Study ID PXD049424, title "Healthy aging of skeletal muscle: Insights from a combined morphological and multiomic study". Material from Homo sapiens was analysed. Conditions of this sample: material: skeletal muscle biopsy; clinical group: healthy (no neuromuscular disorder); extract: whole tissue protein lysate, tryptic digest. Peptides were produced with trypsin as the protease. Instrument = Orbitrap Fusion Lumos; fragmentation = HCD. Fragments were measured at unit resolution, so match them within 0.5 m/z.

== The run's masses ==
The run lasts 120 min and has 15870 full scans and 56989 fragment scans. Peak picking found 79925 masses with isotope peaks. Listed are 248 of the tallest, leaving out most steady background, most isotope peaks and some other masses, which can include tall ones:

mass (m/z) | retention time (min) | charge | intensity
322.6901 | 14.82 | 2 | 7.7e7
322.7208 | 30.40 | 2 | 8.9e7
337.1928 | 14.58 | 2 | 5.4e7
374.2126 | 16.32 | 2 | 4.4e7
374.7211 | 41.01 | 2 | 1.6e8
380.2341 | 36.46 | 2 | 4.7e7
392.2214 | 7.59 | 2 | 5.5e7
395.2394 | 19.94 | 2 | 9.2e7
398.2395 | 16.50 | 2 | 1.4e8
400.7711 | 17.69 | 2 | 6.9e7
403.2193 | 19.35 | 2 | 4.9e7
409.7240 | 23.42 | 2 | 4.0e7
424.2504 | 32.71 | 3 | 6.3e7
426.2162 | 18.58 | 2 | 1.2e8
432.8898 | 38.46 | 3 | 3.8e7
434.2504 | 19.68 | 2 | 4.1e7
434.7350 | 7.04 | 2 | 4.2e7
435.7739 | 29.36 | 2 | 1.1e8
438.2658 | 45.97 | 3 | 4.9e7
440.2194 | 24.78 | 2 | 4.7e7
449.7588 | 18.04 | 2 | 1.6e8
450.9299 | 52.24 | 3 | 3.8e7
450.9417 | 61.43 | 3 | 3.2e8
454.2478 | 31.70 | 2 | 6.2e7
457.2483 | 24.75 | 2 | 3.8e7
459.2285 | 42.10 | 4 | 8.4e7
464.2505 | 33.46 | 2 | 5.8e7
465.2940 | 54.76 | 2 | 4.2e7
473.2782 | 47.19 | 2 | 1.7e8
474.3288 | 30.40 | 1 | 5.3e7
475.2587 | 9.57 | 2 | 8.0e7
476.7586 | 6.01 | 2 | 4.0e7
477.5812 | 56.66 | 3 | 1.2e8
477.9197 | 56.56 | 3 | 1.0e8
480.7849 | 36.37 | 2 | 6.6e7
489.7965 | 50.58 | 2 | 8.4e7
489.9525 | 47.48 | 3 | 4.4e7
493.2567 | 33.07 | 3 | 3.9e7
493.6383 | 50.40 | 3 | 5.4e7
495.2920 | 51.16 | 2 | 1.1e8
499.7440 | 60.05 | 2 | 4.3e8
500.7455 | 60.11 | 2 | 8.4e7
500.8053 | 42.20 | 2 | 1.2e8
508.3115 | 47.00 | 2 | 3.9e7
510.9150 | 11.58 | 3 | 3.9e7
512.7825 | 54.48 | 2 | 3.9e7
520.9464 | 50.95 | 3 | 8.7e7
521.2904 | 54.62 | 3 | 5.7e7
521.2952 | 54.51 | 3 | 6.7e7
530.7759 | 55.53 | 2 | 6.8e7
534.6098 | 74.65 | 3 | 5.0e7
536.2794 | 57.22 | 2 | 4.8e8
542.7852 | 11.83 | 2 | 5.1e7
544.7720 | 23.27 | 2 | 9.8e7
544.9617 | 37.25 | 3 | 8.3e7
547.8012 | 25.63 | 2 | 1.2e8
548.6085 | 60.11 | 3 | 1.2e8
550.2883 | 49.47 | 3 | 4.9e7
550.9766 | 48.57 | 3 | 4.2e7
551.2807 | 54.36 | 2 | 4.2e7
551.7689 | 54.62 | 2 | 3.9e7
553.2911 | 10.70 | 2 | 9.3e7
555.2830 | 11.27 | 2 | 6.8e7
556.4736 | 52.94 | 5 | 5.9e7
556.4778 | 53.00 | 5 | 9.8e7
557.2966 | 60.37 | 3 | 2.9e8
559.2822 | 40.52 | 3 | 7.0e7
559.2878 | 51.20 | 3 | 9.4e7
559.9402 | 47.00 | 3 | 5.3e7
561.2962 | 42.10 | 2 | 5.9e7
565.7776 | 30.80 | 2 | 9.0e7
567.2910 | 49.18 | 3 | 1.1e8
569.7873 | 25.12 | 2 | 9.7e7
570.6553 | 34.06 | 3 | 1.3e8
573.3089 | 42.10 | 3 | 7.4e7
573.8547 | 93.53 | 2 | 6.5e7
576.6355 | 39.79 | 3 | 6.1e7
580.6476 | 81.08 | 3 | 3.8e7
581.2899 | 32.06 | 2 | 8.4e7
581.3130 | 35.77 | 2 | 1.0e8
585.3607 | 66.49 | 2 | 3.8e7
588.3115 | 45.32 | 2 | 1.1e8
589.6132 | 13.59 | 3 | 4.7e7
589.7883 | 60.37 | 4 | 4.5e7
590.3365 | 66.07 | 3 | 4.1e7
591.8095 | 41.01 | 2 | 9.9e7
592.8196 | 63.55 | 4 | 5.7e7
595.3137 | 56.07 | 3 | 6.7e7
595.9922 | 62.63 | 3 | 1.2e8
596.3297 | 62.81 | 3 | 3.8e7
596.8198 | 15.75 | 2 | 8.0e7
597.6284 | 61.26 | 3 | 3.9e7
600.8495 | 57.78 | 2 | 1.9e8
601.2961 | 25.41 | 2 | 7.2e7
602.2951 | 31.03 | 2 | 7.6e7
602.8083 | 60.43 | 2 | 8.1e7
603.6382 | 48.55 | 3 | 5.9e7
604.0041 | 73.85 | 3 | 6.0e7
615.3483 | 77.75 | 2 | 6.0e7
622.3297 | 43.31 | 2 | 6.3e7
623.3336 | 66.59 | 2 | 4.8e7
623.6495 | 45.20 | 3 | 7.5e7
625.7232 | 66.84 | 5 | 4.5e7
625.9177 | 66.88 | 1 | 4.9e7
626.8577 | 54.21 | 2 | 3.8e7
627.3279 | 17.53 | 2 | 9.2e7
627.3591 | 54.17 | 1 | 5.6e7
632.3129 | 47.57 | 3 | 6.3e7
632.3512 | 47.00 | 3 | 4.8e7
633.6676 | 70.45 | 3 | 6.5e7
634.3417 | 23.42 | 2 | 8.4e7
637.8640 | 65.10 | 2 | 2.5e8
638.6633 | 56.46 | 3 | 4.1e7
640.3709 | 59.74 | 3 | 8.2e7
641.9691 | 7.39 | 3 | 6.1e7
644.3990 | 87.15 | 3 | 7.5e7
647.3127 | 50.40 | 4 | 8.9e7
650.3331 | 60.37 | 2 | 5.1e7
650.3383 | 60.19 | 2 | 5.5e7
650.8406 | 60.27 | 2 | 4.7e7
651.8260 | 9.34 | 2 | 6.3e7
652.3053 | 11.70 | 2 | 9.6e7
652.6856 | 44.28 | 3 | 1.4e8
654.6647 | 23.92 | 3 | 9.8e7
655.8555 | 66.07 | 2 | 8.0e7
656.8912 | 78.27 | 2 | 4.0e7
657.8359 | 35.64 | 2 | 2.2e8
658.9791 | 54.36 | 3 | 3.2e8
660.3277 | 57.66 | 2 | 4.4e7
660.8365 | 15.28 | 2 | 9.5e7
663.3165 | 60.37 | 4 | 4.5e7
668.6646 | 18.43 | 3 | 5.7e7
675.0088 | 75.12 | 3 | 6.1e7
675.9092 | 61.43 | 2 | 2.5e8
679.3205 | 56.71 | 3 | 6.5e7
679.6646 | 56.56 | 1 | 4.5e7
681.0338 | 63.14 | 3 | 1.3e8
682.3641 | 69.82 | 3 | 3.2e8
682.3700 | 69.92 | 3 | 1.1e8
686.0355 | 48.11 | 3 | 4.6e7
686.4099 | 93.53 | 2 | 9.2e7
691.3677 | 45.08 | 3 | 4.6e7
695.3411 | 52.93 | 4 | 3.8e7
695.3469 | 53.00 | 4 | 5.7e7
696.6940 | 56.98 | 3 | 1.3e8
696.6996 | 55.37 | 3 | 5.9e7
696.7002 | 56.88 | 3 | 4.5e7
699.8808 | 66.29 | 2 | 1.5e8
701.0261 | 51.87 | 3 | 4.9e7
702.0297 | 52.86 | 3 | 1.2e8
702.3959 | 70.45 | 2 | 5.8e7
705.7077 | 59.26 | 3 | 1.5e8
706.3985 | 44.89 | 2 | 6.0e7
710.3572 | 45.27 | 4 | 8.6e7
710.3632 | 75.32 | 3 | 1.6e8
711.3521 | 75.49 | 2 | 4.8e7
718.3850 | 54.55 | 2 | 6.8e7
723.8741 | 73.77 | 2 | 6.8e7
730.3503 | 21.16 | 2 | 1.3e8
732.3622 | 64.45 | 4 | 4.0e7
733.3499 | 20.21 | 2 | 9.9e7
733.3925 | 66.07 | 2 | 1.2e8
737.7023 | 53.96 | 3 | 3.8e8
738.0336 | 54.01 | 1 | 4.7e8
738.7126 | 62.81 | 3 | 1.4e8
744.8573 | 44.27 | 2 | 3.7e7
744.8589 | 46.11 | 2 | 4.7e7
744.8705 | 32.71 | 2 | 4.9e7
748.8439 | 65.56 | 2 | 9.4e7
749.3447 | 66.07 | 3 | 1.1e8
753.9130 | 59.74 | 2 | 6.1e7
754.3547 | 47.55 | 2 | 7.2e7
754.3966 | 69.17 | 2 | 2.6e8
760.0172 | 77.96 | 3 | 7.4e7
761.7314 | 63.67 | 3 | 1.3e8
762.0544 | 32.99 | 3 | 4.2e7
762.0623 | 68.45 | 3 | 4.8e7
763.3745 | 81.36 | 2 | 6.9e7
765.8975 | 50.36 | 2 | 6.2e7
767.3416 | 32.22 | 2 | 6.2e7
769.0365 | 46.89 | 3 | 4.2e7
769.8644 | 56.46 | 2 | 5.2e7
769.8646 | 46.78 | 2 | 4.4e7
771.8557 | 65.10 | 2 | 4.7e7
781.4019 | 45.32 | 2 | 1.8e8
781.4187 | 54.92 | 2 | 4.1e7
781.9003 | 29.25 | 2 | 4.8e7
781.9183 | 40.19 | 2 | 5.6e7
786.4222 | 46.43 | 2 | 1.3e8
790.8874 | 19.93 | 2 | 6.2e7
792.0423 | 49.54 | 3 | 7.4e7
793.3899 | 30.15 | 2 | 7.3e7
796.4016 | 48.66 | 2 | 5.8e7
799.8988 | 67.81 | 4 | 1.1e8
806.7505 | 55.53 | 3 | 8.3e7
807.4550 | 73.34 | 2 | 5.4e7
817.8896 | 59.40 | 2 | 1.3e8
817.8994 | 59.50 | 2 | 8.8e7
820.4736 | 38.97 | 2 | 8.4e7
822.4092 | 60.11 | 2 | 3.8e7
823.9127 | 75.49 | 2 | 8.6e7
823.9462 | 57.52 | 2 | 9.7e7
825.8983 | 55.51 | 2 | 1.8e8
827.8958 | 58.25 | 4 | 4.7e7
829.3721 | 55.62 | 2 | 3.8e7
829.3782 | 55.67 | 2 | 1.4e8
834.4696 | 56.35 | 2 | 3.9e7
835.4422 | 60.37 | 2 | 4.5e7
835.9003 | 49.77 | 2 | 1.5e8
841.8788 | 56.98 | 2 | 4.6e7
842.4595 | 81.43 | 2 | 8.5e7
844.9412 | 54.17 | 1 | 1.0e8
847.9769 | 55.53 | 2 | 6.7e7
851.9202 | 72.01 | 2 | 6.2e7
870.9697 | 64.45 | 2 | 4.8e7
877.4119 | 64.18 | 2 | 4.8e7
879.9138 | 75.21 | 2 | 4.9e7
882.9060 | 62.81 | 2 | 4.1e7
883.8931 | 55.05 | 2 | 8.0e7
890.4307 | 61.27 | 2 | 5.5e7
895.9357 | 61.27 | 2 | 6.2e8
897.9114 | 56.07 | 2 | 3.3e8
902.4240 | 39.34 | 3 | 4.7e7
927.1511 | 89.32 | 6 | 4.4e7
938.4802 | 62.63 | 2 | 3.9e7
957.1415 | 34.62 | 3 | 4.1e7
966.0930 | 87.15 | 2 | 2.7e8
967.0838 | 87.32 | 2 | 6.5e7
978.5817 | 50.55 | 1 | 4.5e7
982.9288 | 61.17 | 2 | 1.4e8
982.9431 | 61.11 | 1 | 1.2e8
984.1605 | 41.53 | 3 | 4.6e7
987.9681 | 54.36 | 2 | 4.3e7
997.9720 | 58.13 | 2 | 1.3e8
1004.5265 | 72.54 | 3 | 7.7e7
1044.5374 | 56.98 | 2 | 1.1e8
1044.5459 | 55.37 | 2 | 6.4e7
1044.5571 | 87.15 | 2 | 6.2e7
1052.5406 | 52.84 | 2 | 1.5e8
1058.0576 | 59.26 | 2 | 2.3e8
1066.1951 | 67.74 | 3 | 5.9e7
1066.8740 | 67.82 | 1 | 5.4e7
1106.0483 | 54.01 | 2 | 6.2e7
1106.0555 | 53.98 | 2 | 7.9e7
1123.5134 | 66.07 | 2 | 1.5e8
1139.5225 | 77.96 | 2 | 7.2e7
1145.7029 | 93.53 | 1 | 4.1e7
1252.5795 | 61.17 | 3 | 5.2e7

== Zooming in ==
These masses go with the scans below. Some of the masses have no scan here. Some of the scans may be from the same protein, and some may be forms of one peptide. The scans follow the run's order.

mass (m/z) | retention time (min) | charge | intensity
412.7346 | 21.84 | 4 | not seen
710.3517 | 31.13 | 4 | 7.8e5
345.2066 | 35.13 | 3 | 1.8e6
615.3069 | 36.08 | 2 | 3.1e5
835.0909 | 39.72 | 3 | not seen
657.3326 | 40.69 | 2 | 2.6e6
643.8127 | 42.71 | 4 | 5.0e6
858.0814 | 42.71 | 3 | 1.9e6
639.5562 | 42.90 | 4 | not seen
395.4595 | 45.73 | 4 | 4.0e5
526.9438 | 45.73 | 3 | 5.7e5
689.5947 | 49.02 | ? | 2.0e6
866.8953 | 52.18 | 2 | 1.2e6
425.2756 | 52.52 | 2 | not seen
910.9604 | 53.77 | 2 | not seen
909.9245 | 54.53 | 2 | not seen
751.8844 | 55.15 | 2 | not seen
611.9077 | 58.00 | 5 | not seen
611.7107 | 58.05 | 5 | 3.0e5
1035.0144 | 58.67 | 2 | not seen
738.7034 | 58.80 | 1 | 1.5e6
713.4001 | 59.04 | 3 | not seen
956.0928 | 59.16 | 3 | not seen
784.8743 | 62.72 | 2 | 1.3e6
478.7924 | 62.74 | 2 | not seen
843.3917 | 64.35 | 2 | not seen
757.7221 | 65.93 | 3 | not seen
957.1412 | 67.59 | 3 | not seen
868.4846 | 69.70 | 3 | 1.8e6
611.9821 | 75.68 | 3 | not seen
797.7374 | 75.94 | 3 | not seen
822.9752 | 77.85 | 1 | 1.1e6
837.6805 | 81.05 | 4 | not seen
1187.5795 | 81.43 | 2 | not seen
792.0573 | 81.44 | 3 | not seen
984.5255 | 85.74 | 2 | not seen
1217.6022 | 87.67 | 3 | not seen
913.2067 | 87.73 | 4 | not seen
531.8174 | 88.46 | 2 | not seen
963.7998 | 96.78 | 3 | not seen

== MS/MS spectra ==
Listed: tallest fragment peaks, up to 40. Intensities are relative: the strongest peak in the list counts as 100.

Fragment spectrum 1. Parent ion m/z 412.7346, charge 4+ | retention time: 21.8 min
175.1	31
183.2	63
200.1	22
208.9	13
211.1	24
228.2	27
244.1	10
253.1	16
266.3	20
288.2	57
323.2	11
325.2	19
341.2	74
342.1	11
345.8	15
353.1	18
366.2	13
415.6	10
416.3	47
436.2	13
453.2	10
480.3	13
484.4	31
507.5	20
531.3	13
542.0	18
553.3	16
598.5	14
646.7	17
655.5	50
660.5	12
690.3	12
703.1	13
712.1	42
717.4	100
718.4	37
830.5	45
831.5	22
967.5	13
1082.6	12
Fragment matches: 175.1 (y1) | 208.9 (y3²⁺) | 266.3 (y4²⁺) | 288.2 (y2) | 323.2 (y8³⁺) | 341.2 (b6²⁺) | 415.6 (y7²⁺) | 416.3 (y3) | 436.2 (b4-NH3) | 453.2 (b4) | 484.4 (y8²⁺) | 507.5 (y13³⁺) | 531.3 (y4) | 542.0 (y9²⁺) | 598.5 (y10²⁺) | 655.5 (y11²⁺) | 660.5 (y5) | 712.1 (y12²⁺) | 717.4 (y6) | 718.4 (y6 iso1) | 830.5 (y7) | 831.5 (y7 iso1) | 967.5 (y8) | 1082.6 (y9)
Proposed peptides:
  KPLNIDHLGEDKLR, almost certain
Source protein: Troponin T, fast skeletal muscle (TNNT3, P45378)

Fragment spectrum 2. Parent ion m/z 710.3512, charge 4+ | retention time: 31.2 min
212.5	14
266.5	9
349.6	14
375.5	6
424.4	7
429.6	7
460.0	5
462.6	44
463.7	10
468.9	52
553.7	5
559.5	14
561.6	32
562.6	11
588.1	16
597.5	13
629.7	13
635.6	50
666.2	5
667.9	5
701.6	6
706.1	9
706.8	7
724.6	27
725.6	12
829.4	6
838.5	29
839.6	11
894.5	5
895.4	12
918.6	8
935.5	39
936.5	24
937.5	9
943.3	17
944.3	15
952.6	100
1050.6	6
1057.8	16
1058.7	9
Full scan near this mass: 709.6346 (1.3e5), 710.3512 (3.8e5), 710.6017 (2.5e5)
Fragment matches: 266.5 (b2) | 349.6 (y3) | 462.6 (y4) | 463.7 (y4 iso1) | 561.6 (y5) | 562.6 (y5 iso1) | 666.2 (b11²⁺) | 724.6 (y6) | 725.6 (y6 iso1) | 894.5 (b16²⁺) | 918.6 (y8-NH3) | 935.5 (y8) | 936.5 (y8 iso1) | 943.3 (b17-H2O²⁺) | 1050.6 (y9) | 1057.8 (b19²⁺)
Proposed peptides:
  HKTDLNHENLKGGDDLDPNYVLSSR picked at isotope +1, about even
  HKTDLN(deam)HENLKGGDDLDPNYVLSSR, less likely
  HKTDLNHEN(deam)LKGGDDLDPNYVLSSR, less likely
Source protein: Creatine kinase M-type (CKM, P06732)

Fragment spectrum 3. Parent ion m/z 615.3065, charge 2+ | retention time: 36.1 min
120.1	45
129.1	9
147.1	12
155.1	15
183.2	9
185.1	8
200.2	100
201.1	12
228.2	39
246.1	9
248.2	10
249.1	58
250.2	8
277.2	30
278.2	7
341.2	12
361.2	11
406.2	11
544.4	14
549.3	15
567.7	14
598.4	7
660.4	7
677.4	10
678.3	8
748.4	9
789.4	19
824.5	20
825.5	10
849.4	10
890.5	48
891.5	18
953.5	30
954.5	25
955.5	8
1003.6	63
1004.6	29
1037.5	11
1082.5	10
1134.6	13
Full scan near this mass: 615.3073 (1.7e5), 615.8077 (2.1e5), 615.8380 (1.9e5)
Fragment matches: 129.1 (y1-H2O) | 147.1 (y1) | 248.2 (y2) | 249.1 (a2) | 277.2 (b2) | 361.2 (y3) | 406.2 (b3) | 549.3 (y5) | 660.4 (y6-NH3) | 677.4 (y6) | 824.5 (y7) | 825.5 (y7 iso1) | 953.5 (y8) | 1082.5 (y9)
Proposed peptides:
  FEEFQSTLTK, almost certain
Source protein: Beta-taxilin (TXLNB, Q8N3L3)

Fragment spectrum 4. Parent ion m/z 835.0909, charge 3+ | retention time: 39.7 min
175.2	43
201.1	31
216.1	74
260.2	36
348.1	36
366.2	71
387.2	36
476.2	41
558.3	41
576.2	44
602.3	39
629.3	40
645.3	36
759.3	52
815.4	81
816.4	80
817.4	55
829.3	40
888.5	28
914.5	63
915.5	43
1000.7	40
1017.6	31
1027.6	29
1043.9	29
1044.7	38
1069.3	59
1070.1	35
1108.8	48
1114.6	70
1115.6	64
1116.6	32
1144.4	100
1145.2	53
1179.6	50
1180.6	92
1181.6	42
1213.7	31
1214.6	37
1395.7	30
Fragment matches: 175.2 (y1) | 201.1 (a2) | 348.1 (b3-H2O) | 366.2 (b3) | 387.2 (y3) | 602.3 (b5) | 629.3 (y5) | 645.3 (b11²⁺) | 815.4 (y6) | 914.5 (y7) | 915.5 (y7 iso1) | 1000.7 (y17²⁺) | 1027.6 (y8) | 1069.3 (y18²⁺) | 1114.6 (y9) | 1213.7 (y10)
Proposed peptides:
  DLHHVDVDKTEVSLVWNKPDR picked at isotope +1, highly likely
Source protein: Titin (TTN, Q8WZ42)

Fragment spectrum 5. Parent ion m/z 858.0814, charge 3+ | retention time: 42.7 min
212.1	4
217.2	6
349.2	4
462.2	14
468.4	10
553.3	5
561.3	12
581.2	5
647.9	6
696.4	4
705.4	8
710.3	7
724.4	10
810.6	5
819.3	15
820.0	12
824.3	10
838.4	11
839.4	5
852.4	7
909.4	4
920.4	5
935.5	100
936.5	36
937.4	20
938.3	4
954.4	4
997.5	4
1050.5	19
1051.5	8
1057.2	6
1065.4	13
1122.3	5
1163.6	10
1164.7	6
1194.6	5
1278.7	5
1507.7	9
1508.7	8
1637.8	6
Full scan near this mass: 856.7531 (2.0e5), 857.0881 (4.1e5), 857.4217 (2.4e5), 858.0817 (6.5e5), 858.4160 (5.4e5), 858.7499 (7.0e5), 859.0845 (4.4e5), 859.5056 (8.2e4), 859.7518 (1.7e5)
Fragment matches: 217.2 (b2) | 349.2 (y3) | 462.2 (y4) | 468.4 (y8²⁺) | 553.3 (a5) | 561.3 (y5) | 581.2 (b5) | 647.9 (b12²⁺) | 696.4 (b13-H2O²⁺) | 705.4 (b13²⁺) | 710.3 (b6) | 724.4 (y6) | 810.6 (b15-H2O²⁺) | 819.3 (b15²⁺) | 824.3 (b7) | 838.4 (y7) | 839.4 (y7 iso1) | 909.4 (a8) | 920.4 (b8-NH3) | 935.5 (y8) | 936.5 (y8 iso1) | 997.5 (b18-H2O²⁺) | 1050.5 (y9) | 1051.5 (y9 iso1) | 1065.4 (b9 or y19²⁺) | 1122.3 (y20²⁺) | 1163.6 (y10) | 1164.7 (y10 iso1) | 1278.7 (y11) | 1507.7 (y14) | 1508.7 (y14 iso1) | 1637.8 (b15)
Proposed peptides:
  TDLNHENLKGGDDLDPNYVLSSR, almost certain
Source protein: Creatine kinase M-type (CKM, P06732)

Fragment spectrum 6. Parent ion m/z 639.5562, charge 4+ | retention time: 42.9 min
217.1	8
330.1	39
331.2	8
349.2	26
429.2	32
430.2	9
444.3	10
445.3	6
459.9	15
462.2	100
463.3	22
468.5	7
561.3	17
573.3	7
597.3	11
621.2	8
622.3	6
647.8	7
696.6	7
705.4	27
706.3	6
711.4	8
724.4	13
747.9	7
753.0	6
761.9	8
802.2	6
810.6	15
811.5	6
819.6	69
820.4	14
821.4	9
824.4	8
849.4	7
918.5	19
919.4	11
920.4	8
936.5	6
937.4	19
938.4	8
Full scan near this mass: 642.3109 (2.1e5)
Against scan 5, the neutral mass is about 17.03 Da lighter. Shared peaks include scan 5's b7, b12²⁺, b13²⁺, b15²⁺, y3, y4, y5 and y6. Shifted by that mass, divided by the ion's charge: scan 5's y8 to 918.5, y8²⁺ to 459.9.
Fragment matches: 217.1 (b2) | 330.1 (b3) | 349.2 (y3) | 444.3 (b4 or y4-H2O) | 459.9 (y8²⁺) | 462.2 (y4) | 463.3 (y4 iso1) | 561.3 (y5) | 647.8 (b12²⁺) | 705.4 (b13²⁺) | 724.4 (y6) | 753.0 (b14-H2O²⁺) | 761.9 (b14²⁺) | 819.6 (b15²⁺) | 824.4 (b7) | 918.5 (y8) | 937.4 (b8) | 938.4 (b8 iso1)
Proposed peptides:
  TDLNHENLKGGDDLDPN(-nh3)YVLSSR, more likely than not
Source protein: Creatine kinase M-type (CKM, P06732), if the peptide is right

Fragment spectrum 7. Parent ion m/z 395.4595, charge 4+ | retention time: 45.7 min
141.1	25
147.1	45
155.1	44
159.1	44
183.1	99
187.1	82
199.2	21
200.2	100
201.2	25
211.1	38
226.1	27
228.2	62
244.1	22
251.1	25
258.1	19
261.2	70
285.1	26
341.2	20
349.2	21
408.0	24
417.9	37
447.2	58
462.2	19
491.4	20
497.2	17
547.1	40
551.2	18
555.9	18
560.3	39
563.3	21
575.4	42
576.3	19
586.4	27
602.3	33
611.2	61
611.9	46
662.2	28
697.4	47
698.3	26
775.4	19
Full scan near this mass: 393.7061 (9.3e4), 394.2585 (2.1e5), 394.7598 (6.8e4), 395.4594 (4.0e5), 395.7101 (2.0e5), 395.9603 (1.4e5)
Fragment matches: 147.1 (y1) | 159.1 (immonium W) | 200.2 (a2) | 211.1 (b2-NH3) | 228.2 (b2) | 244.1 (y2-NH3) | 261.2 (y2) | 341.2 (b3) | 349.2 (y5²⁺) | 417.9 (y6²⁺) | 447.2 (y3) | 491.4 (y7²⁺) | 555.9 (y8²⁺) | 560.3 (y4) | 697.4 (y5) | 698.3 (y5 iso1)
Proposed peptides:
  LNLQEFHHLWNK, almost certain
Source protein: Calpain-3 (CAPN3, P20807)

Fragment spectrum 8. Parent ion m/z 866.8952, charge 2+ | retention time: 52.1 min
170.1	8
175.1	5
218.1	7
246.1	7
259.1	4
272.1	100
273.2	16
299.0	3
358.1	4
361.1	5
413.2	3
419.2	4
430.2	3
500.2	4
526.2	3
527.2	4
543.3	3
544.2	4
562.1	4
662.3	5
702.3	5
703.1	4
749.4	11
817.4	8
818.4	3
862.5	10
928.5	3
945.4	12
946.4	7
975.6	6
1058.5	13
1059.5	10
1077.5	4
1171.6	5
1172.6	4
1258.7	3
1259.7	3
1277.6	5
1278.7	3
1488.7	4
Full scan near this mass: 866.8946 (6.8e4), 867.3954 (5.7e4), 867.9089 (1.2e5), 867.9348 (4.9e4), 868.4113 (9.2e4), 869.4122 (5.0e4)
Fragment matches: 175.1 (y1) | 218.1 (a2) | 246.1 (b2) | 272.1 (y2) | 361.1 (b3) | 500.2 (y4) | 544.2 (b5-H2O) | 562.1 (b5) | 702.3 (y6) | 817.4 (y7) | 818.4 (y7 iso1) | 928.5 (y8-NH3) | 945.4 (y8) | 946.4 (y8 iso1) | 1058.5 (y9) | 1059.5 (y9 iso1) | 1171.6 (y10) | 1172.6 (y10 iso1) | 1258.7 (y11)
Proposed peptides:
  NMDNSLLQDSDLDPR, almost certain
Source protein: Calpain-3 (CAPN3, P20807)

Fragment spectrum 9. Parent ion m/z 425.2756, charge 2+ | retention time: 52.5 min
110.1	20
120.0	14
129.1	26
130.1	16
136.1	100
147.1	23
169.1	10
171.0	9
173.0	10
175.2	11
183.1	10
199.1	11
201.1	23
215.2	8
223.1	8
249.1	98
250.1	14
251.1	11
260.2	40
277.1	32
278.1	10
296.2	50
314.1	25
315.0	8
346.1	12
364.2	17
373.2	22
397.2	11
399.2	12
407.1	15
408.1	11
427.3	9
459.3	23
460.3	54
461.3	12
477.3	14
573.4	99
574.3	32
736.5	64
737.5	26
Fragment matches: 129.1 (y1-H2O) | 136.1 (immonium Y) | 147.1 (y1) | 249.1 (a2) | 260.2 (y2) | 277.1 (b2) | 373.2 (y3) | 459.3 (b4-H2O) | 460.3 (y4) | 461.3 (y4 iso1) | 477.3 (b4) | 573.4 (y5) | 574.3 (y5 iso1) | 736.5 (y6) | 737.5 (y6 iso1)
Proposed peptides:
  IYISLLK, almost certain
Source protein: Catenin delta-1 (CTNND1, O60716)

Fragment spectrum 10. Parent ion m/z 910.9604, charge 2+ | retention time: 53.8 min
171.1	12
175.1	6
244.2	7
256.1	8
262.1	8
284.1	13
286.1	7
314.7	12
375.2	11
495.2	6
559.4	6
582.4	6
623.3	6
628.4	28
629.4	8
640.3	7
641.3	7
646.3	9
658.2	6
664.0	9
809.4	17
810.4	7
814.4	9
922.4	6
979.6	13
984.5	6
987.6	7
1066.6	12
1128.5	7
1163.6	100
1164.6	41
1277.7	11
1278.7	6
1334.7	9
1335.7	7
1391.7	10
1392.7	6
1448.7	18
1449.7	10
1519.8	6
Fragment matches: 175.1 (y1) | 244.2 (y2-H2O) | 262.1 (y2) | 284.1 (b3-H2O) | 375.2 (y3) | 559.4 (y5) | 582.4 (y11²⁺) | 628.4 (y6-H2O) | 640.3 (b8-H2O) | 646.3 (y6) | 658.2 (b8) | 809.4 (y7) | 810.4 (y7 iso1) | 814.4 (a10) | 922.4 (y8) | 979.6 (y9) | 984.5 (a12) | 1066.6 (y10) | 1163.6 (y11) | 1164.6 (y11 iso1) | 1277.7 (y12) | 1278.7 (y12 iso1) | 1334.7 (y13) | 1335.7 (y13 iso1) | 1391.7 (y14) | 1392.7 (y14 iso1) | 1448.7 (y15) | 1449.7 (y15 iso1) | 1519.8 (y16)
Proposed peptides:
  ATEAGGGNPSGIYSAIISR, almost certain
Source protein: Calpain-3 (CAPN3, P20807)

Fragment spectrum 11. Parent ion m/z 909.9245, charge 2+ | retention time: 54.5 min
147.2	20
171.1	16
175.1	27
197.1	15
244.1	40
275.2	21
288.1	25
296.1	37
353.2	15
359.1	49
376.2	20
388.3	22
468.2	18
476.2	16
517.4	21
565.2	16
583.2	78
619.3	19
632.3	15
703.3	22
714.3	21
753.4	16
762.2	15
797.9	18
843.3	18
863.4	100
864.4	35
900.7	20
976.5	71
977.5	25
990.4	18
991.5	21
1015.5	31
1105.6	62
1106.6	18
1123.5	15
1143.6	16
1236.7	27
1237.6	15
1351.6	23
Fragment matches: 147.2 (y1) | 197.1 (a2) | 275.2 (y2) | 296.1 (b3) | 353.2 (b4) | 388.3 (y3) | 468.2 (b5) | 517.4 (y4) | 565.2 (b6-H2O) | 583.2 (b6) | 632.3 (y5) | 703.3 (y6) | 714.3 (b7) | 753.4 (y13-H2O²⁺) | 797.9 (y14²⁺) | 843.3 (b8) | 863.4 (y7) | 864.4 (y7 iso1) | 976.5 (y8) | 977.5 (y8 iso1) | 1105.6 (y9) | 1106.6 (y9 iso1) | 1236.7 (y10) | 1237.6 (y10 iso1) | 1351.6 (y11)
Proposed peptides:
  (pyro)-QIAGDDMEIC(cam)ADELKK, highly likely
Source protein: Calpain-3 (CAPN3, P20807)

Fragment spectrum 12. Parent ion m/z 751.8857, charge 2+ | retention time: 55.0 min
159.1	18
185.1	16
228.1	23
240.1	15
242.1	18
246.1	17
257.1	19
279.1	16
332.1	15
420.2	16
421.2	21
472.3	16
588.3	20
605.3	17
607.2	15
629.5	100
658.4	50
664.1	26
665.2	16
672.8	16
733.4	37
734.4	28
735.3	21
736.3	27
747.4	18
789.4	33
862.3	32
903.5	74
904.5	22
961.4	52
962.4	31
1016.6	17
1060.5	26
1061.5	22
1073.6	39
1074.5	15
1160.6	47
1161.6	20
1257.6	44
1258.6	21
Fragment matches: 159.1 (b2) | 228.1 (b3-H2O or y2-H2O) | 246.1 (b3 or y2) | 472.3 (y4) | 629.5 (y12²⁺) | 658.4 (y6) | 664.1 (y13-H2O²⁺) | 672.8 (y13²⁺) | 789.4 (y7) | 903.5 (y8) | 904.5 (y8 iso1) | 1016.6 (y9) | 1073.6 (y10) | 1074.5 (y10 iso1) | 1160.6 (y11) | 1161.6 (y11 iso1) | 1257.6 (y12) | 1258.6 (y12 iso1)
Proposed peptides:
  GTSPSGLNMGELIAR, almost certain
Source protein: Calpain-3 (CAPN3, P20807)

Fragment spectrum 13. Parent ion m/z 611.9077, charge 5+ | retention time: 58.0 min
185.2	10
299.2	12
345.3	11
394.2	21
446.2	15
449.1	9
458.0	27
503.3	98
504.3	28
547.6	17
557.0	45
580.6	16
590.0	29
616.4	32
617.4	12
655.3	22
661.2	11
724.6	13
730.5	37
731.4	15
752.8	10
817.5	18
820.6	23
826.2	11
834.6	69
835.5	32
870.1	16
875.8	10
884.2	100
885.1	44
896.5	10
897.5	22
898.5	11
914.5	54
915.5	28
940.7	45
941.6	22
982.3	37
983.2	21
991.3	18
Fragment matches: 345.3 (y3) | 394.2 (b4) | 446.2 (y4) | 458.0 (y9²⁺) | 503.3 (y5) | 504.3 (y5 iso1) | 557.0 (b14³⁺) | 590.0 (b15³⁺) | 616.4 (y6) | 617.4 (y6 iso1) | 730.5 (y7) | 731.4 (y7 iso1) | 817.5 (y8) | 826.2 (b14-H2O²⁺) | 834.6 (b14²⁺) | 884.2 (b15²⁺) | 896.5 (y9-H2O) | 897.5 (y9-NH3) | 898.5 (y9-NH3 iso1) | 914.5 (y9) | 915.5 (y9 iso1) | 940.7 (b16²⁺)
Proposed peptides:
  KAGHPFMWN(deam)QHLGYVLTC(cam)PSNLGTGLR, about even
  KAGHPFMWNQ(deam)HLGYVLTC(cam)PSNLGTGLR, less likely
  KAGHPFMWNQHLGYVLTC(cam)PSNLGTGLR picked at isotope +1, less likely
Source protein: Creatine kinase M-type (CKM, P06732), if the peptide is right

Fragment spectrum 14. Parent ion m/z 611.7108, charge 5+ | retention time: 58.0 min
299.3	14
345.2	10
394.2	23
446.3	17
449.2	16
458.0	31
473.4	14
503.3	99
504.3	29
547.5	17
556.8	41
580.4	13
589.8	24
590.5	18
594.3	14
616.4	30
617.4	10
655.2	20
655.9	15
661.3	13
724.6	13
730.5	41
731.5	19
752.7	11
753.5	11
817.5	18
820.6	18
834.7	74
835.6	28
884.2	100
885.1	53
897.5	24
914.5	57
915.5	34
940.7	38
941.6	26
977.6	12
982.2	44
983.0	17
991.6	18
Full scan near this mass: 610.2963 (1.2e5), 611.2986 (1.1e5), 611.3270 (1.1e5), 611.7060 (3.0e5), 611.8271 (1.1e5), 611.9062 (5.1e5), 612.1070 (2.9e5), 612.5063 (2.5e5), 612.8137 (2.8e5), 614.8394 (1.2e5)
Fragment matches: 345.2 (y3) | 394.2 (b4) | 446.3 (y4) | 458.0 (y9²⁺) | 503.3 (y5) | 504.3 (y5 iso1) | 556.8 (b14³⁺) | 616.4 (y6) | 617.4 (y6 iso1) | 661.3 (b17³⁺) | 724.6 (b12²⁺) | 730.5 (y7) | 731.5 (y7 iso1) | 817.5 (y8) | 834.7 (b14²⁺) | 884.2 (b15²⁺) | 897.5 (y9-NH3) | 914.5 (y9) | 915.5 (y9 iso1) | 940.7 (b16²⁺) | 982.2 (b17-H2O²⁺)
Proposed peptides:
  KAGHPFMWNQHLGYVLTC(cam)PSNLGTGLR, almost certain
Source protein: Creatine kinase M-type (CKM, P06732)

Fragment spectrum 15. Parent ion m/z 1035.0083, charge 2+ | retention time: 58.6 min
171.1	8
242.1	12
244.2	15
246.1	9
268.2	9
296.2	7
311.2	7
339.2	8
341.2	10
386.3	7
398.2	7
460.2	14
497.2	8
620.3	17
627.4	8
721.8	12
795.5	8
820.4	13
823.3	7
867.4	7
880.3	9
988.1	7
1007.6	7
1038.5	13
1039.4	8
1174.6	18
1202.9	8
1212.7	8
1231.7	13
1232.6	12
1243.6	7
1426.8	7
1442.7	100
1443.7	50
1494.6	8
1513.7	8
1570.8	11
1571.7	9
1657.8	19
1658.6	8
Fragment matches: 171.1 (b2) | 246.1 (y2) | 620.3 (y6) | 627.4 (b7) | 721.8 (y14²⁺) | 820.4 (y8 or b9-H2O) | 867.4 (a10) | 1174.6 (y11) | 1231.7 (y12 or b13-H2O) | 1442.7 (y14) | 1443.7 (y14 iso1) | 1513.7 (y15) | 1570.8 (y16) | 1571.7 (y16 iso1) | 1657.8 (y17)
Proposed peptides:
  AVLQSGAPNGPWATVGMGEAR, highly likely
Source protein: Acetylcholinesterase (ACHE, P22303)

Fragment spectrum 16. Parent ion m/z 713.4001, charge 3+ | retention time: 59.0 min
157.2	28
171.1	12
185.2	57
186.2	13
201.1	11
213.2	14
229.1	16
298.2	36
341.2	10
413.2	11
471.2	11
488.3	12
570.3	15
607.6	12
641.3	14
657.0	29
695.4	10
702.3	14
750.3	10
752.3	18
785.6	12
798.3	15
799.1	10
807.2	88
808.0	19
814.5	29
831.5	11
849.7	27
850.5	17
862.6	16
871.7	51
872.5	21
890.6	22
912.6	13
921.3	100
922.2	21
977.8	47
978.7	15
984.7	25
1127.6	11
Fragment matches: 157.2 (a2) | 185.2 (b2) | 298.2 (b3) | 488.3 (y4) | 702.3 (y6) | 807.2 (y14²⁺) | 862.6 (y15-H2O²⁺) | 871.7 (y15²⁺) | 921.3 (y16²⁺) | 977.8 (y17²⁺)
Proposed peptides:
  ALIVEPSRELAEQTLNNIK, highly likely
Source protein: ATP-dependent RNA helicase DDX1 (DDX1, Q92499)

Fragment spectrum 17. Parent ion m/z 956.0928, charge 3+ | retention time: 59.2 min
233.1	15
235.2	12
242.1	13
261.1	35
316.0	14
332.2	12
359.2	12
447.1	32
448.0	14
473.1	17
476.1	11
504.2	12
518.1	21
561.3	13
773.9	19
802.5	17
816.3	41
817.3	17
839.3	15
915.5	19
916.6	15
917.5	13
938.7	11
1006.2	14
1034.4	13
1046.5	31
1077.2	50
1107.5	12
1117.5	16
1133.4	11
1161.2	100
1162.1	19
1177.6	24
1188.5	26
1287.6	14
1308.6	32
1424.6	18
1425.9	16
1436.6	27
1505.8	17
Fragment matches: 233.1 (a2) | 261.1 (b2) | 332.2 (b3) | 359.2 (y3) | 447.1 (b4) | 816.3 (y7) | 817.3 (y7 iso1) | 915.5 (y8) | 1046.5 (y9) | 1077.2 (y20²⁺) | 1117.5 (y10) | 1161.2 (y22²⁺) | 1188.5 (y11) | 1287.6 (y12) | 1424.6 (y13)
Proposed peptides:
  MEADVPAPAC(cam)AAEEHVAAMVPAC(cam)EPSR, almost certain
Source protein: Beta-taxilin (TXLNB, Q8N3L3)

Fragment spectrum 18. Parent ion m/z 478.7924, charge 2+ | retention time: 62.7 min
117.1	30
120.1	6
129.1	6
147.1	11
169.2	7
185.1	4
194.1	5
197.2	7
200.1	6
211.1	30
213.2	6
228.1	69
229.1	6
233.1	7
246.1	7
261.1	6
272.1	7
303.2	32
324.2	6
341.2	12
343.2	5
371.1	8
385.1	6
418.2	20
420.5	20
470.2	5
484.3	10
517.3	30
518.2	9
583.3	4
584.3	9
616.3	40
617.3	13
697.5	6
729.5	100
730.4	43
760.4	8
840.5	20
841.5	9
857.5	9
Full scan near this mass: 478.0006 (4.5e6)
Fragment matches: 129.1 (y1-H2O) | 147.1 (y1) | 200.1 (a2) | 211.1 (b2-NH3) | 228.1 (b2) | 246.1 (y2) | 303.2 (y3) | 324.2 (b3-NH3) | 341.2 (b3) | 418.2 (y4) | 420.5 (y8-H2O²⁺) | 517.3 (y5) | 518.2 (y5 iso1) | 616.3 (y6) | 617.3 (y6 iso1) | 729.5 (y7) | 730.4 (y7 iso1) | 840.5 (y8-NH3) | 841.5 (y8-NH3 iso1) | 857.5 (y8)
Proposed peptides:
  VQLVVDGVK, almost certain
Source protein: Creatine kinase M-type (CKM, P06732)

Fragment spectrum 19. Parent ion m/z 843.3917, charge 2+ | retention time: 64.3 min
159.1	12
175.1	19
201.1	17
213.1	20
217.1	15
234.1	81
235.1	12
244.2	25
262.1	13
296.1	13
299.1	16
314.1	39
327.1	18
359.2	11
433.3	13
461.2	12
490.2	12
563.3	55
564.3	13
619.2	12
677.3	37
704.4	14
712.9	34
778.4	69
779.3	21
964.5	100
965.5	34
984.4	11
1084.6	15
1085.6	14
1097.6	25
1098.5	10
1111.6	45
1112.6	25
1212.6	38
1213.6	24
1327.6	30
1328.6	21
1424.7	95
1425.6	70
Fragment matches: 159.1 (immonium W) | 175.1 (y1) | 234.1 (a2) | 244.2 (b2-H2O) | 262.1 (b2) | 359.2 (b3) | 563.3 (y4) | 564.3 (y4 iso1) | 677.3 (y5) | 712.9 (y11²⁺) | 778.4 (y6) | 779.3 (y6 iso1) | 964.5 (y7) | 965.5 (y7 iso1) | 1111.6 (y8) | 1112.6 (y8 iso1) | 1212.6 (y9) | 1213.6 (y9 iso1) | 1327.6 (y10) | 1328.6 (y10 iso1) | 1424.7 (y11) | 1425.6 (y11 iso1)
Proposed peptides:
  NFPDTFWTNPQYR, almost certain
Source protein: Calpain-3 (CAPN3, P20807)

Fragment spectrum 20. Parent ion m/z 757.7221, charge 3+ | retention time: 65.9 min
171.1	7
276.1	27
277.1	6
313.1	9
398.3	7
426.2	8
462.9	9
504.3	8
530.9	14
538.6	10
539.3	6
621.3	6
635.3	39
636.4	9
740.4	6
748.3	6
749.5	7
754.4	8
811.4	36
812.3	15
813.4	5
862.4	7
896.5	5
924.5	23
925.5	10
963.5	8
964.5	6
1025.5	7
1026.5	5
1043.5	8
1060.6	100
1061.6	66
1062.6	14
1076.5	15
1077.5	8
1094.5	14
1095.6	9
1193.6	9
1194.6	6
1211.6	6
Fragment matches: 171.1 (a2) | 276.1 (y2) | 462.9 (b9²⁺) | 504.3 (b10-H2O²⁺) | 530.9 (y9²⁺) | 635.3 (y5) | 636.4 (y5 iso1) | 748.3 (y6) | 754.4 (b7) | 811.4 (b8) | 812.3 (b8 iso1) | 862.4 (y7) | 896.5 (a9) | 924.5 (b9) | 925.5 (b9 iso1) | 963.5 (y8) | 1025.5 (b10) | 1026.5 (b10 iso1) | 1043.5 (y9-NH3) | 1060.6 (y9) | 1061.6 (y9 iso1) | 1094.5 (b11-H2O) | 1095.6 (b11-H2O iso1) | 1193.6 (b12-H2O) | 1194.6 (b12-H2O iso1) | 1211.6 (b12)
Proposed peptides:
  VVHCSDLGLTSVPTNIPFDTR, almost certain
Source protein: Asporin (ASPN, Q9BXN1)

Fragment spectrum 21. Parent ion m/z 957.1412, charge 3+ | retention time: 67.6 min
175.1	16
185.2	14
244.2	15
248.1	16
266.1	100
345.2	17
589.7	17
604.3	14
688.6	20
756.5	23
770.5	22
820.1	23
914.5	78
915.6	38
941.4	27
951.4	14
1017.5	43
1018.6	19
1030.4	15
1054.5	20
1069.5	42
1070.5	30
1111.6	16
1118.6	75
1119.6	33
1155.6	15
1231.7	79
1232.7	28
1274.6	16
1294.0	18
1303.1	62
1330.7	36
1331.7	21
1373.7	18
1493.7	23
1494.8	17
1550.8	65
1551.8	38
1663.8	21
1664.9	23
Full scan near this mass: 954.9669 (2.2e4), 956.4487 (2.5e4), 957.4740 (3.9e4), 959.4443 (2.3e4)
Fragment matches: 175.1 (y1) | 248.1 (b3-H2O) | 266.1 (b3) | 345.2 (y3) | 770.5 (b13²⁺) | 820.1 (b14²⁺) | 914.5 (y9) | 915.6 (y9 iso1) | 941.4 (b8) | 951.4 (prec-H2O³⁺) | 1017.5 (y10) | 1018.6 (y10 iso1) | 1069.5 (b9) | 1118.6 (y11) | 1119.6 (y11 iso1) | 1231.7 (y12) | 1232.7 (y12 iso1) | 1303.1 (y23²⁺) | 1330.7 (y13) | 1331.7 (y13 iso1) | 1493.7 (y14) | 1494.8 (y14 iso1) | 1550.8 (y15) | 1551.8 (y15 iso1) | 1663.8 (y16) | 1664.9 (y16 iso1)
Proposed peptides:
  AGHPFMWNQHLGYVLTCPSNLGTGLR, almost certain
Source protein: Creatine kinase M-type (CKM, P06732)

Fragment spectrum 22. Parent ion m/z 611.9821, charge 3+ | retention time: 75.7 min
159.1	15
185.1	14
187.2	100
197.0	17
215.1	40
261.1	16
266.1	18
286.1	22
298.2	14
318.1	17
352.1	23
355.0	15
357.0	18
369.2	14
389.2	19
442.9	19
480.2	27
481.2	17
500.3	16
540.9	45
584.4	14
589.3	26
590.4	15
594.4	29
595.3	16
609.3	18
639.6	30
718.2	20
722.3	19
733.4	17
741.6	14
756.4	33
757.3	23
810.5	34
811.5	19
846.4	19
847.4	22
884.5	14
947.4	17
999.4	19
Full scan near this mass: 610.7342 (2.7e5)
Fragment matches: 187.2 (a2) | 197.0 (b2-H2O) | 215.1 (b2) | 352.1 (b3) | 442.9 (y7²⁺) | 480.2 (y4 or b4) | 500.3 (y8²⁺) | 540.9 (y13³⁺) | 609.3 (y5) | 722.3 (b6) | 756.4 (y6) | 810.5 (y13²⁺) | 884.5 (y7) | 999.4 (y8)
Proposed peptides:
  TLHQLEIDKFEFGEK, almost certain
Source protein: Troponin T, fast skeletal muscle (TNNT3, P45378)

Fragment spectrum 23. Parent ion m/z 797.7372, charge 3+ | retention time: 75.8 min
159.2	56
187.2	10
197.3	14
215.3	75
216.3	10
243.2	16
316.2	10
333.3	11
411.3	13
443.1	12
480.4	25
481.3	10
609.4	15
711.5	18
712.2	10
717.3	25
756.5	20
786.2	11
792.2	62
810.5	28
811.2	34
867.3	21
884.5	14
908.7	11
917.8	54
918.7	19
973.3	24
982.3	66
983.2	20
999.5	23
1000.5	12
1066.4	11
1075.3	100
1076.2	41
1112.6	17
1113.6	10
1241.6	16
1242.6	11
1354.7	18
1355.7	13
Relative to scan 22, the neutral mass is about 557.27 Da heavier. Shared peaks include scan 22's y5, y6, y7, y7²⁺, y8 and y13²⁺.
Fragment matches: 159.2 (immonium W) | 215.3 (a2) | 243.2 (b2) | 316.2 (y3-NH3) | 333.3 (y3) | 411.3 (b3-H2O) | 443.1 (y7²⁺) | 480.4 (y4) | 481.3 (y4 iso1) | 609.4 (y5) | 717.3 (y17³⁺) | 756.5 (y6) | 810.5 (y13²⁺) | 867.3 (y14²⁺) | 884.5 (y7) | 908.7 (y15-H2O²⁺) | 917.8 (y15²⁺) | 973.3 (y16-H2O²⁺) | 982.3 (y16²⁺) | 999.5 (y8) | 1000.5 (y8 iso1) | 1075.3 (y17²⁺) | 1112.6 (y9) | 1113.6 (y9 iso1) | 1241.6 (y10) | 1242.6 (y10 iso1) | 1354.7 (y11) | 1355.7 (y11 iso1)
Proposed peptides:
  ELWETLHQLEIDKFEFGEK, almost certain
Source protein: Troponin T, fast skeletal muscle (TNNT3, P45378)

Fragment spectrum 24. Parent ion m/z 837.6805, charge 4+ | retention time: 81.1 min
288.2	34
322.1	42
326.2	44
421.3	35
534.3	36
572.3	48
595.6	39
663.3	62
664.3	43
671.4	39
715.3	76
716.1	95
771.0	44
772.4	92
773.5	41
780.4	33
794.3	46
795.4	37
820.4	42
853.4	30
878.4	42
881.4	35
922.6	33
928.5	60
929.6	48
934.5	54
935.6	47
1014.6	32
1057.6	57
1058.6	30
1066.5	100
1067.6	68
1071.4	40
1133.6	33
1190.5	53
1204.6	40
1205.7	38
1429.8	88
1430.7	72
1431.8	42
Fragment matches: 288.2 (y2) | 322.1 (b3) | 421.3 (b4) | 534.3 (b5 or b10²⁺) | 572.3 (y4) | 663.3 (b6) | 671.4 (y5) | 772.4 (y6) | 773.5 (y6 iso1) | 794.3 (b7) | 881.4 (b8) | 928.5 (y8) | 934.5 (b9-H2O) | 1057.6 (y9) | 1058.6 (y9 iso1) | 1066.5 (b10) | 1067.6 (b10 iso1) | 1204.6 (y10) | 1205.7 (y10 iso1) | 1429.8 (y13) | 1430.7 (y13 iso1)
Proposed peptides:
  ALHVLEMSANPLDNNGIEPGAFEGVTVFHIR, almost certain
Source protein: Asporin (ASPN, Q9BXN1)

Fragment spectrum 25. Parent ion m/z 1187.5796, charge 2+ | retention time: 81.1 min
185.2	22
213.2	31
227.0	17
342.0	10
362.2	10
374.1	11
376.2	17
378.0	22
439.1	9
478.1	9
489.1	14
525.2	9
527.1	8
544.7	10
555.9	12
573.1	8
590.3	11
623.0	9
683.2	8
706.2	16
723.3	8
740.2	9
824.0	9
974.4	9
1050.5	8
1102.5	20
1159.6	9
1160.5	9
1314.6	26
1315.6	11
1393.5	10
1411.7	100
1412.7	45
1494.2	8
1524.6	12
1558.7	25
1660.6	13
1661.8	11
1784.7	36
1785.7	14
Fragment matches: 185.2 (a2) | 213.2 (b2) | 362.2 (y3) | 376.2 (b3) | 525.2 (y4) | 590.3 (b5) | 706.2 (y12²⁺) | 1050.5 (b18²⁺) | 1102.5 (y9) | 1314.6 (y11) | 1315.6 (y11 iso1) | 1411.7 (y12) | 1412.7 (y12 iso1) | 1558.7 (y13) | 1784.7 (y15) | 1785.7 (y15 iso1)
Proposed peptides:
  VLYVDPEFPPDETSLFYSQK, highly likely
Source protein: Calpain-3 (CAPN3, P20807)

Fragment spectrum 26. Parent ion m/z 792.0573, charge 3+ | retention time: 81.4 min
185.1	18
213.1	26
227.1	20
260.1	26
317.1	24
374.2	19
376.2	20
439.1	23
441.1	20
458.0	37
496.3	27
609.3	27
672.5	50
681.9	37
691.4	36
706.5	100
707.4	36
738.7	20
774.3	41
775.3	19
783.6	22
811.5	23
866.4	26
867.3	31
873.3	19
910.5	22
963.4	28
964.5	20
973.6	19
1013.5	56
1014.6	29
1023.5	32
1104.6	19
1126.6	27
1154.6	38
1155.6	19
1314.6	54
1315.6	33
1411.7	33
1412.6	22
Same neutral mass as scan 25, at another charge and at about the same time. The peaks in common include that scan's b2, b3, y11, y12 and y12²⁺.
Fragment matches: 185.1 (a2) | 213.1 (b2) | 376.2 (b3) | 609.3 (y10²⁺) | 672.5 (y5) | 706.5 (y12²⁺) | 963.4 (b8) | 964.5 (b8 iso1) | 973.6 (y8) | 1314.6 (y11) | 1315.6 (y11 iso1) | 1411.7 (y12) | 1412.6 (y12 iso1)
Proposed peptides:
  VLYVDPEFPPDETSLFYSQK, highly likely
Source protein: Calpain-3 (CAPN3, P20807)

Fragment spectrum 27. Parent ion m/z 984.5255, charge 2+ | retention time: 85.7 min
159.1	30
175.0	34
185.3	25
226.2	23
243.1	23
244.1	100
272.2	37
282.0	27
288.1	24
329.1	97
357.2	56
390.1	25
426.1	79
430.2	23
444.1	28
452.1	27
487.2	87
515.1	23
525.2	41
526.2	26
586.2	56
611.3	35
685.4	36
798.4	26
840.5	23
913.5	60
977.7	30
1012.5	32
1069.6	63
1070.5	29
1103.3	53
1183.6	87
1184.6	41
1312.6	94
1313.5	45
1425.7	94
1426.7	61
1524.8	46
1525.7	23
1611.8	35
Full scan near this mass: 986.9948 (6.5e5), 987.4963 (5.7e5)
Fragment matches: 175.0 (y1) | 244.1 (b2) | 329.1 (y3 or a3) | 357.2 (b3) | 426.1 (b4-H2O) | 430.2 (y4) | 444.1 (b4) | 487.2 (y5) | 515.1 (a5) | 525.2 (b5-H2O) | 586.2 (y6) | 685.4 (y7) | 798.4 (y8) | 913.5 (y9) | 1012.5 (y10) | 1069.6 (y11) | 1070.5 (y11 iso1) | 1183.6 (y12) | 1184.6 (y12 iso1) | 1312.6 (y13) | 1313.5 (y13 iso1) | 1425.7 (y14) | 1426.7 (y14 iso1) | 1524.8 (y15) | 1525.7 (y15 iso1) | 1611.8 (y16)
Proposed peptides:
  DQLSVLENGVDIVVGTPGR, almost certain
Source protein: ATP-dependent RNA helicase DDX1 (DDX1, Q92499)

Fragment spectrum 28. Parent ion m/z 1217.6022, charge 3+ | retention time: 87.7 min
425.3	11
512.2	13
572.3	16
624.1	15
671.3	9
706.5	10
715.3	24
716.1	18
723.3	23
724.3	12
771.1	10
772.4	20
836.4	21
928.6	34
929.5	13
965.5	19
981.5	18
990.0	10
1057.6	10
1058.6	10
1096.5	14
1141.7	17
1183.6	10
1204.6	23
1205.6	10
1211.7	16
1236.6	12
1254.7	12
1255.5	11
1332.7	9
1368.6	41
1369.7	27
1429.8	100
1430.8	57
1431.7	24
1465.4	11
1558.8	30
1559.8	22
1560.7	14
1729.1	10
Fragment matches: 425.3 (y3) | 572.3 (y4) | 671.3 (y5) | 715.3 (y13²⁺) | 723.3 (b7) | 724.3 (b7 iso1) | 772.4 (y6) | 836.4 (b8) | 928.6 (y8) | 929.5 (y8 iso1) | 965.5 (b9) | 990.0 (b19²⁺) | 1057.6 (y9) | 1096.5 (b10) | 1141.7 (y21²⁺) | 1183.6 (b11) | 1204.6 (y10) | 1205.6 (y10 iso1) | 1236.6 (b12-H2O) | 1254.7 (b12) | 1255.5 (b12 iso1) | 1332.7 (y12) | 1368.6 (b13) | 1369.7 (b13 iso1) | 1429.8 (y13) | 1430.8 (y13 iso1) | 1558.8 (y14) | 1559.8 (y14 iso1)
Proposed peptides:
  GMNALHVLEMSANPLDNNGIEPGAFEGVTVFHIR picked at isotope +1, highly likely
Source protein: Asporin (ASPN, Q9BXN1)

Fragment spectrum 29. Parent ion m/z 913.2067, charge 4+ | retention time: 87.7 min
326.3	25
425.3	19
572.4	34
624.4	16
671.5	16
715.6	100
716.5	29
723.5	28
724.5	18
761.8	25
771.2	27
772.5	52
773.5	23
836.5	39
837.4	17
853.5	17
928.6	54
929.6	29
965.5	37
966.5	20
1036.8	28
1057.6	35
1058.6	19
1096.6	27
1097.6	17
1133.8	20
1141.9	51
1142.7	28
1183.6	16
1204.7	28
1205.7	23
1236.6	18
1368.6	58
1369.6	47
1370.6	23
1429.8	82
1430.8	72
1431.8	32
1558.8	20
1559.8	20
Relative to scan 24, the neutral mass is about 302.10 Da heavier. Shared peaks include scan 24's y4, y5, y6, y8, y9, y10 and y13. Moved by the same mass: that scan's b3 to 624.4 (b6 here), b4 to 723.5 (b7 here), b6 to 965.5 (b9 here), b7 to 1096.6 (b10 here), b8 to 1183.6 (b11 here).
Fragment matches: 425.3 (y3) | 572.4 (y4) | 624.4 (b6) | 671.5 (y5) | 715.6 (y13²⁺) | 723.5 (b7) | 761.8 (y21³⁺) | 772.5 (y6) | 773.5 (y6 iso1) | 836.5 (b8) | 837.4 (b8 iso1) | 853.5 (y7-H2O) | 928.6 (y8) | 929.6 (y8 iso1) | 965.5 (b9) | 966.5 (b9 iso1) | 1036.8 (y19²⁺) | 1057.6 (y9) | 1058.6 (y9 iso1) | 1096.6 (b10) | 1097.6 (b10 iso1) | 1141.9 (y21²⁺) | 1183.6 (b11) | 1204.7 (y10) | 1205.7 (y10 iso1) | 1236.6 (b12-H2O) | 1368.6 (b13) | 1369.6 (b13 iso1) | 1429.8 (y13) | 1430.8 (y13 iso1) | 1558.8 (y14) | 1559.8 (y14 iso1)
Proposed peptides:
  GMNALHVLEMSANPLDNNGIEPGAFEGVTVFHIR, almost certain
Source protein: Asporin (ASPN, Q9BXN1)

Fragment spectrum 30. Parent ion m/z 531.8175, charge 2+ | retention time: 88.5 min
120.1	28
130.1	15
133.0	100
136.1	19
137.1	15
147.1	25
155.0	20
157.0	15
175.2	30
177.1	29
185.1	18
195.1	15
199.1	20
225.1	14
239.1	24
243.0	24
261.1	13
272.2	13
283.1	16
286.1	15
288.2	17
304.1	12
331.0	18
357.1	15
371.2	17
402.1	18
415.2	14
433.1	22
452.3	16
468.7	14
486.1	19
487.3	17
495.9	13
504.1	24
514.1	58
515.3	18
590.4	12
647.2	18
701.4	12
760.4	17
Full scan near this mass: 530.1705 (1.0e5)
Fragment matches: 120.1 (immonium F) | 130.1 (y1-NH3) | 147.1 (y1) | 199.1 (b2) | 243.0 (y2-H2O) | 261.1 (y2) | 286.1 (b3) | 371.2 (y3-H2O) | 415.2 (b4-H2O) | 433.1 (b4) | 760.4 (y6-NH3)
Proposed peptides:
  TPSFLKKNK, about even
Source protein: Gamma-adducin (ADD3, Q9UEY8), if the peptide is right

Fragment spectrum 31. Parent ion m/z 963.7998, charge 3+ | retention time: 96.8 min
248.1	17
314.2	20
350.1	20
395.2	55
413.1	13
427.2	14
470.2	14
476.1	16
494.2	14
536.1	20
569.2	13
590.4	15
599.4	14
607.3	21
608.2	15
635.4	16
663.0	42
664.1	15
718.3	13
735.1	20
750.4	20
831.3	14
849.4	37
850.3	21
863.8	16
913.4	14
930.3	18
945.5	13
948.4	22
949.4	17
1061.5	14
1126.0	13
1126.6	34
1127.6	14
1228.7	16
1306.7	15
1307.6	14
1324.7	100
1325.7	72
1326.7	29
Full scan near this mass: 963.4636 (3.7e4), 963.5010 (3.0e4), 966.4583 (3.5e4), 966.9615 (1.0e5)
Fragment matches: 248.1 (y2) | 350.1 (b3) | 395.2 (y3) | 494.2 (y4) | 536.1 (b4) | 590.4 (y5-NH3) | 607.3 (y5) | 635.4 (b5) | 663.0 (y11²⁺) | 750.4 (b6) | 831.3 (b7-H2O or b14²⁺) | 849.4 (b7 or y7) | 930.3 (b8-H2O) | 945.5 (y8-H2O) | 948.4 (b8) | 1061.5 (b9) | 1126.6 (y9) | 1306.7 (y11-H2O) | 1307.6 (y11-H2O iso1) | 1324.7 (y11) | 1325.7 (y11 iso1)
Proposed peptides:
  YGEWVDVVIDDC(cam)LPTYNNQLVFTK picked at isotope +1, highly likely
Source protein: Calpain-3 (CAPN3, P20807)

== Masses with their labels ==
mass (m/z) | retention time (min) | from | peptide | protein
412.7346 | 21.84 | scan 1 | KPLNIDHLGEDKLR | TNNT3
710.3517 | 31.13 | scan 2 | HKTDLNHENLKGGDDLDPNYVLSSR picked at isotope +1 (modification uncertain) | CKM
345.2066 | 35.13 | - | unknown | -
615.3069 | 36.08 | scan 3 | FEEFQSTLTK | TXLNB
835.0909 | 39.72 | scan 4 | DLHHVDVDKTEVSLVWNKPDR picked at isotope +1 | TTN
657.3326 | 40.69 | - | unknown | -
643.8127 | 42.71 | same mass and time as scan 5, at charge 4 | TDLNHENLKGGDDLDPNYVLSSR | CKM
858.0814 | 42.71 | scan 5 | TDLNHENLKGGDDLDPNYVLSSR | CKM
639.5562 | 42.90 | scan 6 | TDLNHENLKGGDDLDPN(-nh3)YVLSSR (uncertain) | CKM, if the peptide is right
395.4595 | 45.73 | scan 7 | LNLQEFHHLWNK | CAPN3
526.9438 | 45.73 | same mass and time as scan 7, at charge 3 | LNLQEFHHLWNK | CAPN3
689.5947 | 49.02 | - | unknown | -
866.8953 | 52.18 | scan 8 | NMDNSLLQDSDLDPR | CAPN3
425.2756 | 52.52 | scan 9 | IYISLLK | CTNND1
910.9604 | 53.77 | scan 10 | ATEAGGGNPSGIYSAIISR | CAPN3
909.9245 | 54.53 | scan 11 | (pyro)-QIAGDDMEIC(cam)ADELKK | CAPN3
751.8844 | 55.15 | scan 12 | GTSPSGLNMGELIAR | CAPN3
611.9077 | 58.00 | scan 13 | KAGHPFMWN(deam)QHLGYVLTC(cam)PSNLGTGLR (only a guess) | CKM, if the peptide is right
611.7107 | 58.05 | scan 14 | KAGHPFMWNQHLGYVLTC(cam)PSNLGTGLR | CKM
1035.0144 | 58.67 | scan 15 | AVLQSGAPNGPWATVGMGEAR | ACHE
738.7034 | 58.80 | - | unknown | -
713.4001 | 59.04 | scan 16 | ALIVEPSRELAEQTLNNIK | DDX1
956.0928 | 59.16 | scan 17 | MEADVPAPAC(cam)AAEEHVAAMVPAC(cam)EPSR | TXLNB
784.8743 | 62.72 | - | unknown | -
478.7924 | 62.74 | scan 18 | VQLVVDGVK | CKM
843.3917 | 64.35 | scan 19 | NFPDTFWTNPQYR | CAPN3
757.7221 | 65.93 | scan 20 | VVHCSDLGLTSVPTNIPFDTR | ASPN
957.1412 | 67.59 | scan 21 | AGHPFMWNQHLGYVLTCPSNLGTGLR | CKM
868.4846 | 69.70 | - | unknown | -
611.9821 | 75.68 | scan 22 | TLHQLEIDKFEFGEK | TNNT3
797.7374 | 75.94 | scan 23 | ELWETLHQLEIDKFEFGEK | TNNT3
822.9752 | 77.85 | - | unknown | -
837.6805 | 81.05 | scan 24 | ALHVLEMSANPLDNNGIEPGAFEGVTVFHIR | ASPN
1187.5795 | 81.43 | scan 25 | VLYVDPEFPPDETSLFYSQK | CAPN3
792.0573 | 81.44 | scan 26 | VLYVDPEFPPDETSLFYSQK | CAPN3
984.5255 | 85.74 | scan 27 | DQLSVLENGVDIVVGTPGR | DDX1
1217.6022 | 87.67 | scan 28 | GMNALHVLEMSANPLDNNGIEPGAFEGVTVFHIR picked at isotope +1 | ASPN
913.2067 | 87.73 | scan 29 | GMNALHVLEMSANPLDNNGIEPGAFEGVTVFHIR | ASPN
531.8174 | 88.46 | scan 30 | TPSFLKKNK (only a guess) | ADD3, if the peptide is right
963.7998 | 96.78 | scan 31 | YGEWVDVVIDDC(cam)LPTYNNQLVFTK picked at isotope +1 | CAPN3

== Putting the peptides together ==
- Scans 1, 22 and 23: 3 peptides of Troponin T, fast skeletal muscle (TNNT3, P45378). These scans cover residues 195-208 and 213-231 of its 269 residues.
- Scans 2, 5, 14, 18 and 21: 5 peptides of Creatine kinase M-type (CKM, P06732). These scans cover residues 106-130, 266-292 and 350-358 of its 381 residues. Scans 6 and 13 may belong here too.
- Scans 3 and 17: 2 peptides of Beta-taxilin (TXLNB, Q8N3L3). These scans cover residues 367-376 and 626-652 of its 684 residues.
- Scans 7, 8, 10, 11, 12, 19, 25, 26 and 31: 8 peptides of Calpain-3 (CAPN3, P20807). These scans cover residues 31-49, 73-92, 170-193, 275-289, 293-307, 449-461, 660-675 and 712-723 of its 821 residues.
- Scans 16 and 27: 2 peptides of ATP-dependent RNA helicase DDX1 (DDX1, Q92499). These scans cover residues 289-307 and 331-349 of its 740 residues.
- Scans 20, 24, 28 and 29: 3 peptides of Asporin (ASPN, Q9BXN1). These scans cover residues 85-105 and 193-226 of its 380 residues.